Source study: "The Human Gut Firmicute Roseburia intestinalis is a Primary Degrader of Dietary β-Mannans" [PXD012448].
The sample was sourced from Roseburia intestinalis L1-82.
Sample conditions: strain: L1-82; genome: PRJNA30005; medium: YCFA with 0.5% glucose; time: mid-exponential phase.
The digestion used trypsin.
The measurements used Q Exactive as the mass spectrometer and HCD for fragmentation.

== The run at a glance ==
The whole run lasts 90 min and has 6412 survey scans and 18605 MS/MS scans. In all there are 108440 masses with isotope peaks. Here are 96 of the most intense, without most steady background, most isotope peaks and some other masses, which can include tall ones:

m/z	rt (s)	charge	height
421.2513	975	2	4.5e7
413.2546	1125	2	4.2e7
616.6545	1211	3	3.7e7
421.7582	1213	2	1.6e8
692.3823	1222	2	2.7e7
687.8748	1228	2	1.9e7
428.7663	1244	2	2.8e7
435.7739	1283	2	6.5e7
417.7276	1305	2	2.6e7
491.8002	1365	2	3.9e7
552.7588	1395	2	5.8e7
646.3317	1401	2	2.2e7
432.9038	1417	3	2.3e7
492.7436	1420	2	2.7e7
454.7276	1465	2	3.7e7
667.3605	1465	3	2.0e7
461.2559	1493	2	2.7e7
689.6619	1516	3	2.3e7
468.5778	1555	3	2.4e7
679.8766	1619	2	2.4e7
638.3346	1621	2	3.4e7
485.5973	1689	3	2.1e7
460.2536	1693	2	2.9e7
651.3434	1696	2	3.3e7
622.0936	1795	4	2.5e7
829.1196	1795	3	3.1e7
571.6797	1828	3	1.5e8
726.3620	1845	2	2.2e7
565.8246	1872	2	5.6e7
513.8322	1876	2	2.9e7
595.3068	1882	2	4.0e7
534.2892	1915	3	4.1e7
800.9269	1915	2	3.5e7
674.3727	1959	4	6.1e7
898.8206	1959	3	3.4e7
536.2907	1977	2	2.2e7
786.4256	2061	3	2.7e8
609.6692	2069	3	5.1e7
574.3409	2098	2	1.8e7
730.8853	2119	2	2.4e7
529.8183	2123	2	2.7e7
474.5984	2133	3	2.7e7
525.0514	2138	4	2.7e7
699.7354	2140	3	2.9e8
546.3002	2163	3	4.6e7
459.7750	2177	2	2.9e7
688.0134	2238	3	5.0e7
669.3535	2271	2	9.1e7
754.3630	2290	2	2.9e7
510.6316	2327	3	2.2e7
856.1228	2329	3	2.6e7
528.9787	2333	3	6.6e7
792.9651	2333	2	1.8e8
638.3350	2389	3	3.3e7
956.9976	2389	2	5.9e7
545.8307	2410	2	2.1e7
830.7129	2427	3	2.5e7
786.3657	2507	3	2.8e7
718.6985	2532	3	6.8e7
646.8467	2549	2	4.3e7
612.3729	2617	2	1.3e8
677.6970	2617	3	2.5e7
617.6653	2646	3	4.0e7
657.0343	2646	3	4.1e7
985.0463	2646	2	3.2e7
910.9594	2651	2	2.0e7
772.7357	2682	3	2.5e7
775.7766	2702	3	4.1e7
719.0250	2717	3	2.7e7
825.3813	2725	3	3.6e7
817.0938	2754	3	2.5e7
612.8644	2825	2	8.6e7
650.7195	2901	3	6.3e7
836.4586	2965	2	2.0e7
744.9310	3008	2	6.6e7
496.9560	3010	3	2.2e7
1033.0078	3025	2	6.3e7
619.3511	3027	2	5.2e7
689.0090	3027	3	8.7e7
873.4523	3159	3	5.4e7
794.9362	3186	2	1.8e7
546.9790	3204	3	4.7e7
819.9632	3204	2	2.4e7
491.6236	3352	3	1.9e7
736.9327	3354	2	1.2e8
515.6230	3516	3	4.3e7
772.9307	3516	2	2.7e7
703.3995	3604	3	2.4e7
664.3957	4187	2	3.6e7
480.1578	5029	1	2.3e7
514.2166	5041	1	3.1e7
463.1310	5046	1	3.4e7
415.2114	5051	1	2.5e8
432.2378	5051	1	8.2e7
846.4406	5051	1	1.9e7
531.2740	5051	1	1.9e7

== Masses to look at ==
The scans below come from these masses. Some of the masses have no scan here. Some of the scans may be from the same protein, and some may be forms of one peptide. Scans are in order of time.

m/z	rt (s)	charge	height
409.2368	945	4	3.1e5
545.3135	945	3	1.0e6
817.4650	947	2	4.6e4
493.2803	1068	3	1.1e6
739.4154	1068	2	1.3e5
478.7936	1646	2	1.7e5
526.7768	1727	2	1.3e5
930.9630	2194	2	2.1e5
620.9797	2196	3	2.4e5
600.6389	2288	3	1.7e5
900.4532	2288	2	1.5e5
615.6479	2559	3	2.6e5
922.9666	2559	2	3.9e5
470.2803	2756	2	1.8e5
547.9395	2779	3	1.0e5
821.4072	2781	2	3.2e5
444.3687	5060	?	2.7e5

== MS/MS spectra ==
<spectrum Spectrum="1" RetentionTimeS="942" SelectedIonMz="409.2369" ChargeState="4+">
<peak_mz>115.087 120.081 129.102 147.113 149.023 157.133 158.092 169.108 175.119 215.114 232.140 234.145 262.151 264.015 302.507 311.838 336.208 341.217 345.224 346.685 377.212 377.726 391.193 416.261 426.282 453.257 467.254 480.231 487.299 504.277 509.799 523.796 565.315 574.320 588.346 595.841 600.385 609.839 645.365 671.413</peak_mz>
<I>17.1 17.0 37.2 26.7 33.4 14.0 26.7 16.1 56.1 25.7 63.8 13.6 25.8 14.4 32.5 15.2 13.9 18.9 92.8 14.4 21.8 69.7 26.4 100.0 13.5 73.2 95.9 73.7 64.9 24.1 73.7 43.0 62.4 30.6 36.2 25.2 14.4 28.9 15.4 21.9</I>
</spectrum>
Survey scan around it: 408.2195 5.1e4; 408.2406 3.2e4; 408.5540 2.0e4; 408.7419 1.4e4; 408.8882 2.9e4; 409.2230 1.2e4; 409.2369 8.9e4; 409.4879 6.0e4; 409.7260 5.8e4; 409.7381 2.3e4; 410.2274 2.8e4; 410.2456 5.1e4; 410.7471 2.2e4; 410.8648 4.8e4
Candidate: RAHDTRPVITAALGR
Posterior probability: 99%
Source protein: 33 kDa chaperonin (hslO, C7G677)
Ions assigned: {"y1-NH3": 158.092, "y1": 175.119, "y2-NH3": 215.114, "y2": 232.140, "b8+++": 311.838, "y3": 345.224, "y4": 416.261, "b8++": 467.254, "b4": 480.231, "y5": 487.299, "b9++": 523.796, "b10-H2O++": 565.315, "b10++": 574.320, "y6": 588.346, "b11++": 609.839}

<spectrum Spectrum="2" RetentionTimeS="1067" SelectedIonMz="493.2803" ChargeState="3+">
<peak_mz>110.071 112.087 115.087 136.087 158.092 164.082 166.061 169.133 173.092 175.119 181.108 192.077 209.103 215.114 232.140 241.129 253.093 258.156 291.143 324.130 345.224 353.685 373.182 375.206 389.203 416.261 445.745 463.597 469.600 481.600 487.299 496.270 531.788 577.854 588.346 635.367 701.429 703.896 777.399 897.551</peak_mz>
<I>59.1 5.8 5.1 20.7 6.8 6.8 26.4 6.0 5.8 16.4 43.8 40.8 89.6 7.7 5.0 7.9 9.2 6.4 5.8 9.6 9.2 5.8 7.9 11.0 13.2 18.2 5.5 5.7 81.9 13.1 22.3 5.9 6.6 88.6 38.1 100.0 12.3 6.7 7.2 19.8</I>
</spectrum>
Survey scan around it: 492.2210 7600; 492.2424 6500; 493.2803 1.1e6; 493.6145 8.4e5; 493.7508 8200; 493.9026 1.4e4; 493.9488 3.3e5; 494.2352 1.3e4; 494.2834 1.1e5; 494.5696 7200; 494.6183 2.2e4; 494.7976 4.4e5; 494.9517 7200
Compared with scan 1, this peptide measures about 156.10 Da lighter. Shared peaks include scan 1's y1, y2, y3, y4, y5 and y6. Moved by the same mass, divided by the ion's charge: that scan's b4 to 324.130 (b3 here), b8++ to 389.203 (b7++ here), b9++ to 445.745 (b8++ here), b10++ to 496.270 (b9++ here), b11++ to 531.788 (b10++ here).
Candidate: AHDTRPVITAALGR
Posterior probability: 99%
Source protein: 33 kDa chaperonin (hslO, C7G677)
Ions assigned: {"immonium H": 110.071, "immonium R-NH3": 112.087, "y1-NH3": 158.092, "internal-TA": 173.092, "y1": 175.119, "a2": 181.108, "b2": 209.103, "y2-NH3": 215.114, "y2": 232.140, "internal-HD": 253.093, "internal-TR": 258.156, "b5++": 291.143, "b3": 324.130, "y3": 345.224, "internal-DTR": 373.182, "b7++": 389.203, "y4": 416.261, "b8++": 445.745, "y13+++": 469.600, "y5": 487.299, "b9++": 496.270, "b10++": 531.788, "y11++": 577.854, "y6": 588.346, "y12++": 635.367, "y7": 701.429, "y13++": 703.896, "b7": 777.399, "y9": 897.551}

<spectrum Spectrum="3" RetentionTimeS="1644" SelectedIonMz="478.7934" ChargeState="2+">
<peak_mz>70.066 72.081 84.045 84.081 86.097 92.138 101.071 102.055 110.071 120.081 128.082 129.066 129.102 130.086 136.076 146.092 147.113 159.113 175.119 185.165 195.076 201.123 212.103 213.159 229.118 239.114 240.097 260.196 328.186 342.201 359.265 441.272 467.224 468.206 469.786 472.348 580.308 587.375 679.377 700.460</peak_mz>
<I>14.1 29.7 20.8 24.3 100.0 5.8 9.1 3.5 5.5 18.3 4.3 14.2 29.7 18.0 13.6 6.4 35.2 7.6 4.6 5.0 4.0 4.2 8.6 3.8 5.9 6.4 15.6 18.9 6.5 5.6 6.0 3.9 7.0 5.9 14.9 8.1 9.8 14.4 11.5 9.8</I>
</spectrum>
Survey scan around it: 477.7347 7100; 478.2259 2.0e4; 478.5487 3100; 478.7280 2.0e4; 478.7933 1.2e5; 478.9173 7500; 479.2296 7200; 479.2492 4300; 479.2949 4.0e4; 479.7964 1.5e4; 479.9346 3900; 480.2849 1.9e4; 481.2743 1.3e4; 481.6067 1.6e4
Candidate: QQIDLVIK
Posterior probability: 99%
Source protein: HPr kinase/phosphorylase (hprK, C7G5E5)
Ions assigned: {"immonium V": 72.081, "immonium Q-NH3": 84.045, "immonium K-NH3": 84.081, "immonium L/I": 86.097, "a1": 101.071, "y1-H2O": 129.102, "y1-NH3": 130.086, "y1": 147.113, "internal-LV-CO": 185.165, "internal-ID-CO": 201.123, "internal-LV": 213.159, "internal-ID": 229.118, "b2-H2O": 239.114, "b2-NH3": 240.097, "y2": 260.196, "internal-DLV": 328.186, "internal-IDL": 342.201, "y3": 359.265, "internal-IDLV": 441.272, "b4-H2O": 467.224, "b4-NH3": 468.206, "parent-H2O++": 469.786, "y4": 472.348, "b5-H2O": 580.308, "y5": 587.375, "b6-H2O": 679.377, "y6": 700.460}

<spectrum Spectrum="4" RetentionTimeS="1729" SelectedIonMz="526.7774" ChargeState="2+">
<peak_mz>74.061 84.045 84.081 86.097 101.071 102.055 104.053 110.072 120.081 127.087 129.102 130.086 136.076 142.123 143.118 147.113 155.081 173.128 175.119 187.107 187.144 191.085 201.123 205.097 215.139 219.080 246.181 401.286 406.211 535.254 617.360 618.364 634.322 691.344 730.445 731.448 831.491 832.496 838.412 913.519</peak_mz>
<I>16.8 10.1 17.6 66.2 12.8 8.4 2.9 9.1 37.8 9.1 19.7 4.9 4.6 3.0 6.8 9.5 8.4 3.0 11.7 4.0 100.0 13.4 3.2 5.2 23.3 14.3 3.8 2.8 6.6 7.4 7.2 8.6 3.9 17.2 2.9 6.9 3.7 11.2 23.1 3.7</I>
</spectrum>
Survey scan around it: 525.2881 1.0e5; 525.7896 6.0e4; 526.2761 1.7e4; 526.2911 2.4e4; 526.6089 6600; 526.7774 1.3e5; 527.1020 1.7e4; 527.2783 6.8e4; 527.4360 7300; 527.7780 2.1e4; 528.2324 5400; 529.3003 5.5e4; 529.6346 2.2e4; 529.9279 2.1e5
Candidate: TLFGVEC[+57.0215]VK
Posterior probability: 99%
Source protein: HPr kinase/phosphorylase (hprK, C7G5E5)
Ions assigned: {"a1": 74.061, "immonium E-H2O": 84.045, "immonium K-NH3": 84.081, "immonium L/I": 86.097, "immonium E": 102.055, "immonium F": 120.081, "y1-H2O": 129.102, "y1-NH3": 130.086, "y1": 147.113, "a2": 187.144, "internal-FG": 205.097, "b2": 215.139, "y2": 246.181, "y3": 406.211, "y4": 535.254, "y5": 634.322, "y6": 691.344, "y7": 838.412}
Apparently also in the isolation window: M[+15.9949]ATISELIR [z=2] - y1 175.119, b2 219.080, y3 401.286, y5 617.360, y6 730.445, y7 831.491

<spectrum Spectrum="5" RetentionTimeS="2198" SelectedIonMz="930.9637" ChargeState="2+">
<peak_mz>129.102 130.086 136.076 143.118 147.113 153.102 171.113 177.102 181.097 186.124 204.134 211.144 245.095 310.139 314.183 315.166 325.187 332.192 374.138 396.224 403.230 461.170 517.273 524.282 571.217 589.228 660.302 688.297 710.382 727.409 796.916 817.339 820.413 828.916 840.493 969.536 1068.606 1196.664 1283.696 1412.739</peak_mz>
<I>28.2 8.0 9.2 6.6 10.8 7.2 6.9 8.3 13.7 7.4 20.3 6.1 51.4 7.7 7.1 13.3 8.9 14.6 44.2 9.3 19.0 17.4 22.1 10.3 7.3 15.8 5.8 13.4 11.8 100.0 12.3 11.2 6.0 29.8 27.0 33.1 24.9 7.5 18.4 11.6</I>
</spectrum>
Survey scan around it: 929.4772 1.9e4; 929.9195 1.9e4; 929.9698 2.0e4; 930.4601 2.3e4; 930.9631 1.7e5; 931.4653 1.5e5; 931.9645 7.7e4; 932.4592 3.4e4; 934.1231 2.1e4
Candidate: GFPM[+15.9949]ESQVELPLNAQGK
Posterior probability: 99%
Source protein: 33 kDa chaperonin (hslO, C7G677)
Ions assigned: {"y1-H2O": 129.102, "y1-NH3": 130.086, "y1": 147.113, "a2": 177.102, "y2-H2O": 186.124, "y2": 204.134, "internal-LP": 211.144, "internal-PM[+15.9949]": 245.095, "y3-H2O": 314.183, "y3-NH3": 315.166, "internal-PLN": 325.187, "y3": 332.192, "internal-PM[+15.9949]E": 374.138, "internal-PLNA": 396.224, "y4": 403.230, "internal-PM[+15.9949]ES": 461.170, "y5": 517.273, "internal-PLNAQ": 524.282, "internal-PM[+15.9949]ESQ": 589.228, "internal-PM[+15.9949]ESQV": 688.297, "y7-NH3": 710.382, "y7": 727.409, "y15-CH4SO++": 796.916, "y15++": 828.916, "y8": 840.493, "y9": 969.536, "y10": 1068.606, "y11": 1196.664, "y12": 1283.696, "y13": 1412.739}

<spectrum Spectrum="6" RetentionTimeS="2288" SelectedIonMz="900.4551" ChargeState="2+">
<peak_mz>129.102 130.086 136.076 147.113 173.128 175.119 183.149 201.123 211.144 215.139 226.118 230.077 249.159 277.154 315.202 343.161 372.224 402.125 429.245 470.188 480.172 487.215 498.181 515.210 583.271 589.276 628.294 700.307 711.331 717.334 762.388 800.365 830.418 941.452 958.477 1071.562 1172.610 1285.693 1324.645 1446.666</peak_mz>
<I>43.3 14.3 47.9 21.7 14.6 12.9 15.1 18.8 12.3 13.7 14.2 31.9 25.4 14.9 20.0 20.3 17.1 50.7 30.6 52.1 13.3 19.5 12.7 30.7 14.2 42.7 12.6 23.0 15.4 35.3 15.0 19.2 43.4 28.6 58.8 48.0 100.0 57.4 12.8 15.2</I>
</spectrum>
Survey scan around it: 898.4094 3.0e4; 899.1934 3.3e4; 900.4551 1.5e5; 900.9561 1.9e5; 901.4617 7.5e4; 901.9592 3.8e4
Candidate: GDNDLLTIQIQC[+57.0215]GGPAK
Posterior probability: 99%
Source protein: 33 kDa chaperonin (hslO, C7G677)
Ions assigned: {"y1-H2O": 129.102, "y1-NH3": 130.086, "y1": 147.113, "y2-NH3": 201.123, "internal-LT": 215.139, "internal-GPA": 226.118, "internal-DN": 230.077, "y3": 315.202, "internal-NDL": 343.161, "y4": 372.224, "b4": 402.125, "y5": 429.245, "a5": 487.215, "b5-NH3": 498.181, "b5": 515.210, "y6": 589.276, "b6": 628.294, "y7-NH3": 700.307, "b7-H2O": 711.331, "y7": 717.334, "y8": 830.418, "y9-NH3": 941.452, "y9": 958.477, "y10": 1071.562, "y11": 1172.610, "y12": 1285.693}

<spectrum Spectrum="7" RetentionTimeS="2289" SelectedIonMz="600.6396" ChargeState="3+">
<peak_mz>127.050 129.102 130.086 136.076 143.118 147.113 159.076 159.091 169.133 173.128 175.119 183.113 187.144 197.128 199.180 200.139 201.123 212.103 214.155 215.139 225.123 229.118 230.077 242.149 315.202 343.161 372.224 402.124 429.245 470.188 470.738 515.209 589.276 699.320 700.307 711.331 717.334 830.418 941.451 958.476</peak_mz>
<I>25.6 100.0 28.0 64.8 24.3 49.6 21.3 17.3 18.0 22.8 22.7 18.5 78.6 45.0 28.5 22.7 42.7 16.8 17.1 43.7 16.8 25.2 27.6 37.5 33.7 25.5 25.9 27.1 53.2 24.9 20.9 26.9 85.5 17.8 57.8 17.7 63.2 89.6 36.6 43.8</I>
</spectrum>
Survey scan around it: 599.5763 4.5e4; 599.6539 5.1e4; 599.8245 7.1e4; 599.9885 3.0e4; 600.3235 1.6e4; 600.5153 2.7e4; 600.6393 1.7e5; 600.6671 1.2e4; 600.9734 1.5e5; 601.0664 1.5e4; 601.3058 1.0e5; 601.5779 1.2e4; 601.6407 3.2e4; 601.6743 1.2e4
The same neutral mass as scan 6, at another charge and at about the same time. Recurring here: that scan's y1, y3, y4, y5, y6, y7, y8 and y9.
Candidate: GDNDLLTIQIQC[+57.0215]GGPAK
Posterior probability: 99%
Source protein: 33 kDa chaperonin (hslO, C7G677)
Ions assigned: {"y1-H2O": 129.102, "y1-NH3": 130.086, "y1": 147.113, "internal-LT-CO": 187.144, "internal-LT-H2O": 197.128, "y2-H2O": 200.139, "y2-NH3": 201.123, "internal-GGP": 212.103, "internal-IQ-CO": 214.155, "internal-LT": 215.139, "internal-DL": 229.118, "internal-DN": 230.077, "internal-IQ": 242.149, "y3": 315.202, "internal-NDL": 343.161, "y4": 372.224, "b4": 402.124, "y5": 429.245, "b5": 515.209, "y6": 589.276, "y7-NH3": 700.307, "b7-H2O": 711.331, "y7": 717.334, "y8": 830.418, "y9-NH3": 941.451, "y9": 958.476}

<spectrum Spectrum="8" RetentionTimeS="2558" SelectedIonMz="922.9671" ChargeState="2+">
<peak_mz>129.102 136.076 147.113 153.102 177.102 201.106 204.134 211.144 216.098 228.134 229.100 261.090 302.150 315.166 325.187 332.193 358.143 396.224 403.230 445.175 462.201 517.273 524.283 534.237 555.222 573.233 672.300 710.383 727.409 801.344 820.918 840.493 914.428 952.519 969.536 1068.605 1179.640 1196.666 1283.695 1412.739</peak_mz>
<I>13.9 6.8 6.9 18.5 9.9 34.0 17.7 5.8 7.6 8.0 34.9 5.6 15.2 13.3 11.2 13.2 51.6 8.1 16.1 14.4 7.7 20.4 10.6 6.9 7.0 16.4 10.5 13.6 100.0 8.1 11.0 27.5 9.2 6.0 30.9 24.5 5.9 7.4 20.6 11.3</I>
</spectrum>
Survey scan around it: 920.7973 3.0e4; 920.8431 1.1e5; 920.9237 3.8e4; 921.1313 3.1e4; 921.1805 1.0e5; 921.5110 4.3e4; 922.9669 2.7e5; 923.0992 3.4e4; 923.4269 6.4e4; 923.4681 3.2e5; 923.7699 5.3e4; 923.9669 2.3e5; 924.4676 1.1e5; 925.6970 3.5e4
Compared with scan 5, this peptide measures about 15.99 Da lighter. Shared peaks include scan 5's y5, y7, y8, y9, y10, y11, y12 and y13. Moved by the same mass, divided by the ion's charge: scan 5's y15++ to 820.918.
Candidate: GFPMESQVELPLNAQGK
Posterior probability: 99%
Source protein: 33 kDa chaperonin (hslO, C7G677)
Ions assigned: {"y1-H2O": 129.102, "y1": 147.113, "a2": 177.102, "internal-PM-CO": 201.106, "y2": 204.134, "internal-LP": 211.144, "internal-SQ": 216.098, "internal-QV": 228.134, "internal-PM": 229.100, "internal-ME": 261.090, "b3": 302.150, "y3-NH3": 315.166, "internal-PLN": 325.187, "y3": 332.193, "internal-PME": 358.143, "internal-PLNA": 396.224, "y4": 403.230, "internal-PMES": 445.175, "y5": 517.273, "internal-PLNAQ": 524.283, "internal-PMESQ": 573.233, "internal-PMESQV": 672.300, "y7-NH3": 710.383, "y7": 727.409, "y15++": 820.918, "y8": 840.493, "y9": 969.536, "y10": 1068.605, "y11-NH3": 1179.640, "y11": 1196.666, "y12": 1283.695, "y13": 1412.739}

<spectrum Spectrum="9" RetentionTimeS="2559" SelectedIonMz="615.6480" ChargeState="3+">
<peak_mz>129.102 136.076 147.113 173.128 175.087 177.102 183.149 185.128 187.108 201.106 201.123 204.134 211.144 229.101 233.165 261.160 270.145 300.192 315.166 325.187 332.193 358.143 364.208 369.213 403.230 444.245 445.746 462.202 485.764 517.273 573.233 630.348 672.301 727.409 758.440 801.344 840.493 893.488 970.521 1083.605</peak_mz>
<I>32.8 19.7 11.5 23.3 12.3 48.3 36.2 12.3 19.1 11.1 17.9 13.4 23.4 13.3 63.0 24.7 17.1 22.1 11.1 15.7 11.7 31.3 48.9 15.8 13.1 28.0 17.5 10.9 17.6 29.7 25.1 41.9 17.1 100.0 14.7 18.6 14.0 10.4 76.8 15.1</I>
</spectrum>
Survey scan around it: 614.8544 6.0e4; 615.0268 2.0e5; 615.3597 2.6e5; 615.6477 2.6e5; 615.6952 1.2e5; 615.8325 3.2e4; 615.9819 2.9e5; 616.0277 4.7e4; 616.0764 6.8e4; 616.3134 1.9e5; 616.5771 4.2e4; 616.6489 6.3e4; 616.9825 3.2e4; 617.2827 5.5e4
The same neutral mass as scan 8, at another charge and at about the same time. Shared peaks include that scan's y1, y2, y3, y4, y5, y7 and y8.
Candidate: GFPMESQVELPLNAQGK
Posterior probability: 99%
Source protein: 33 kDa chaperonin (hslO, C7G677)
Ions assigned: {"y1-H2O": 129.102, "y1": 147.113, "a2": 177.102, "y2-NH3": 187.108, "y2": 204.134, "y3-NH3": 315.166, "internal-PLN": 325.187, "y3": 332.193, "internal-PME": 358.143, "y7++": 364.208, "y4": 403.230, "y5": 517.273, "internal-PMESQ": 573.233, "internal-PMESQV": 672.301, "y7": 727.409, "y8": 840.493}
Apparently also in the isolation window: IFTVSVLLPDKPGELSK [z=3] - b2 261.160, y6 630.348, y7 758.440, y9 970.521, y10 1083.605

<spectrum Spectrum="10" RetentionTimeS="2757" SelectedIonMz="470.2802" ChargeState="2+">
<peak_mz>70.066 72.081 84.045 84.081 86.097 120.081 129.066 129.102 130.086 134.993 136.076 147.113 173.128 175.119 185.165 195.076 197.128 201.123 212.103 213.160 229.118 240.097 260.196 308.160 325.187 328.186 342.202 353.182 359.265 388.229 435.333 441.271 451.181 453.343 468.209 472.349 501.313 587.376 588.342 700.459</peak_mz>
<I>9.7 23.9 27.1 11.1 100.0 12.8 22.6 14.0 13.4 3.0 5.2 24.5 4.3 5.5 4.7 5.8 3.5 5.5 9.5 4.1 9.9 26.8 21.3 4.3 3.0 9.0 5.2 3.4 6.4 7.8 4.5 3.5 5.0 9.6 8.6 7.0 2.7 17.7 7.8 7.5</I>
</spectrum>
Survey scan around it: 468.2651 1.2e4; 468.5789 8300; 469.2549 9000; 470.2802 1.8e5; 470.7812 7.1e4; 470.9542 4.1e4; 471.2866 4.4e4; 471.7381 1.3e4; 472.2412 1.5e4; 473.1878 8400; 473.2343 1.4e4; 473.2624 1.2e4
Relative to scan 3, this peptide measures about 17.03 Da lighter. The peaks in common include that scan's y1, y2, y3, y4, y5 and y6.
Candidate: [-17.0265]-QQIDLVIK
Posterior probability: 99%
Source protein: HPr kinase/phosphorylase (hprK, C7G5E5)
Ions assigned: {"immonium V": 72.081, "a1": 84.045, "immonium K-NH3": 84.081, "immonium L/I": 86.097, "y1-H2O": 129.102, "y1-NH3": 130.086, "y1": 147.113, "internal-LV-CO": 185.165, "internal-ID-CO": 201.123, "a2": 212.103, "internal-LV": 213.160, "internal-ID": 229.118, "b2": 240.097, "y2": 260.196, "a3": 325.187, "internal-DLV": 328.186, "internal-IDL": 342.202, "b3": 353.182, "y3": 359.265, "internal-IDLV": 441.271, "b4-NH3": 451.181, "b4": 468.209, "y4": 472.349, "y5": 587.376, "y6": 700.459}

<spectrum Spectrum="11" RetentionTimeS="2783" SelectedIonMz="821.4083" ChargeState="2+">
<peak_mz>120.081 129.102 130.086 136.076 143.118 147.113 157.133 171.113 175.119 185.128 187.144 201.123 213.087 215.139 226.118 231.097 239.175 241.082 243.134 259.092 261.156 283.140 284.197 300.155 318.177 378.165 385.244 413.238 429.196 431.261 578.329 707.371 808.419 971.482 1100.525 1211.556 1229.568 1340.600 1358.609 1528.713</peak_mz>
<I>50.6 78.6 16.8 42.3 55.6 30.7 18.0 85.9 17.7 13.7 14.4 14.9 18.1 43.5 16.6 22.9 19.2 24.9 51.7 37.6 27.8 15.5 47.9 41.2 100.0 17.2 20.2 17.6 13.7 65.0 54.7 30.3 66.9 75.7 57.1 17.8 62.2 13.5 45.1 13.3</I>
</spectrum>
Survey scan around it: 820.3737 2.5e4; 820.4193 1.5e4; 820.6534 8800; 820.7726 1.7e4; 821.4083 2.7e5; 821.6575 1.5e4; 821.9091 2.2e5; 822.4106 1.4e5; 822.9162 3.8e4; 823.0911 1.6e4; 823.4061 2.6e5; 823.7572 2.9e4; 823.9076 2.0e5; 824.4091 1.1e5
Candidate: LGLEEEYTEFLGNK
Posterior probability: 99%
Source protein: HPr kinase/phosphorylase (hprK, C7G5E5)
Ions assigned: {"immonium F": 120.081, "y1-H2O": 129.102, "y1-NH3": 130.086, "immonium Y": 136.076, "a2": 143.118, "y1": 147.113, "b2": 171.113, "internal-TE-H2O": 213.087, "internal-LE-CO": 215.139, "internal-TE": 231.097, "internal-EE-H2O": 241.082, "internal-LE": 243.134, "internal-EE": 259.092, "y2": 261.156, "b3": 284.197, "internal-GLE": 300.155, "y3": 318.177, "internal-TEF": 378.165, "a4": 385.244, "b4": 413.238, "internal-GLEE": 429.196, "y4": 431.261, "y5": 578.329, "y6": 707.371, "y7": 808.419, "y8": 971.482, "y9": 1100.525, "b10": 1211.556, "y10": 1229.568, "y11-H2O": 1340.600, "y11": 1358.609, "y13": 1528.713}

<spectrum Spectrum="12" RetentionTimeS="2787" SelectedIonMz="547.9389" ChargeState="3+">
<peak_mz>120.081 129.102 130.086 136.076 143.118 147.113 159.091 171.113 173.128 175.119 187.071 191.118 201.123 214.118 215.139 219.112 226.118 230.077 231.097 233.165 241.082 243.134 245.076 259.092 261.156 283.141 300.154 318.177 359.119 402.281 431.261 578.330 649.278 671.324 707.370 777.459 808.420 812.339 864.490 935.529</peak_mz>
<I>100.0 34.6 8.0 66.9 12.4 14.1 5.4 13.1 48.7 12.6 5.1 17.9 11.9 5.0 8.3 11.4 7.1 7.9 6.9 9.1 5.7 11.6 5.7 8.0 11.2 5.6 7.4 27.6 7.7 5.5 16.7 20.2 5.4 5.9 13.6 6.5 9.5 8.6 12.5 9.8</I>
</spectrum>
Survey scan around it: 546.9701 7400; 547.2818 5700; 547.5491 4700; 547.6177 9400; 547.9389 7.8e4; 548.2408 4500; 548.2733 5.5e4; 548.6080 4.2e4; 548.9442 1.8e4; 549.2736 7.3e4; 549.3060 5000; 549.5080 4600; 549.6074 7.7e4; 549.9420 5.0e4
The same neutral mass as scan 11, at another charge and at about the same time. The peaks in common include scan 11's b2, y1, y2, y3, y4, y5, y6 and y7.
Candidate: LGLEEEYTEFLGNK
Posterior probability: 99%
Source protein: HPr kinase/phosphorylase (hprK, C7G5E5)
Ions assigned: {"immonium F": 120.081, "y1-H2O": 129.102, "y1-NH3": 130.086, "immonium Y": 136.076, "a2": 143.118, "y1": 147.113, "b2": 171.113, "internal-LE-CO": 215.139, "internal-TE": 231.097, "internal-EE-H2O": 241.082, "internal-LE": 243.134, "internal-EE": 259.092, "y2": 261.156, "internal-GLE": 300.154, "y3": 318.177, "y4": 431.261, "y5": 578.330, "b6": 671.324, "y6": 707.370, "y7": 808.420}

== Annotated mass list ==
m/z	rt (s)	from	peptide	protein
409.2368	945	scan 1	RAHDTRPVITAALGR	hslO
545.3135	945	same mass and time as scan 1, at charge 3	RAHDTRPVITAALGR	hslO
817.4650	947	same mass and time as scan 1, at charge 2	RAHDTRPVITAALGR	hslO
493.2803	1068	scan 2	AHDTRPVITAALGR	hslO
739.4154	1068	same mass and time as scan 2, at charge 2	AHDTRPVITAALGR	hslO
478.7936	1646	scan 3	QQIDLVIK	hprK
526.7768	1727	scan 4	TLFGVEC[+57.0215]VK	hprK
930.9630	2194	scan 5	GFPM[+15.9949]ESQVELPLNAQGK	hslO
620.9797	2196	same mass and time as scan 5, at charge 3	GFPM[+15.9949]ESQVELPLNAQGK	hslO
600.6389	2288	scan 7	GDNDLLTIQIQC[+57.0215]GGPAK	hslO
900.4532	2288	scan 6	GDNDLLTIQIQC[+57.0215]GGPAK	hslO
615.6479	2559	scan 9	GFPMESQVELPLNAQGK	hslO
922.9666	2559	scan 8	GFPMESQVELPLNAQGK	hslO
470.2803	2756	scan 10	[-17.0265]-QQIDLVIK	hprK
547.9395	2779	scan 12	LGLEEEYTEFLGNK	hprK
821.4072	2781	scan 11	LGLEEEYTEFLGNK	hprK
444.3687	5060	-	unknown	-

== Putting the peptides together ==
- Scans 1, 2, 5, 6, 7, 8 and 9: 4 peptides of 33 kDa chaperonin (hslO, C7G677). These scans cover residues 31-45, 59-75 and 89-105 of its 291 residues.
- Scans 3, 4, 10, 11 and 12: 3 peptides of HPr kinase/phosphorylase (hprK, C7G5E5). These scans cover residues 214-222, 225-232 and 245-258 of its 313 residues.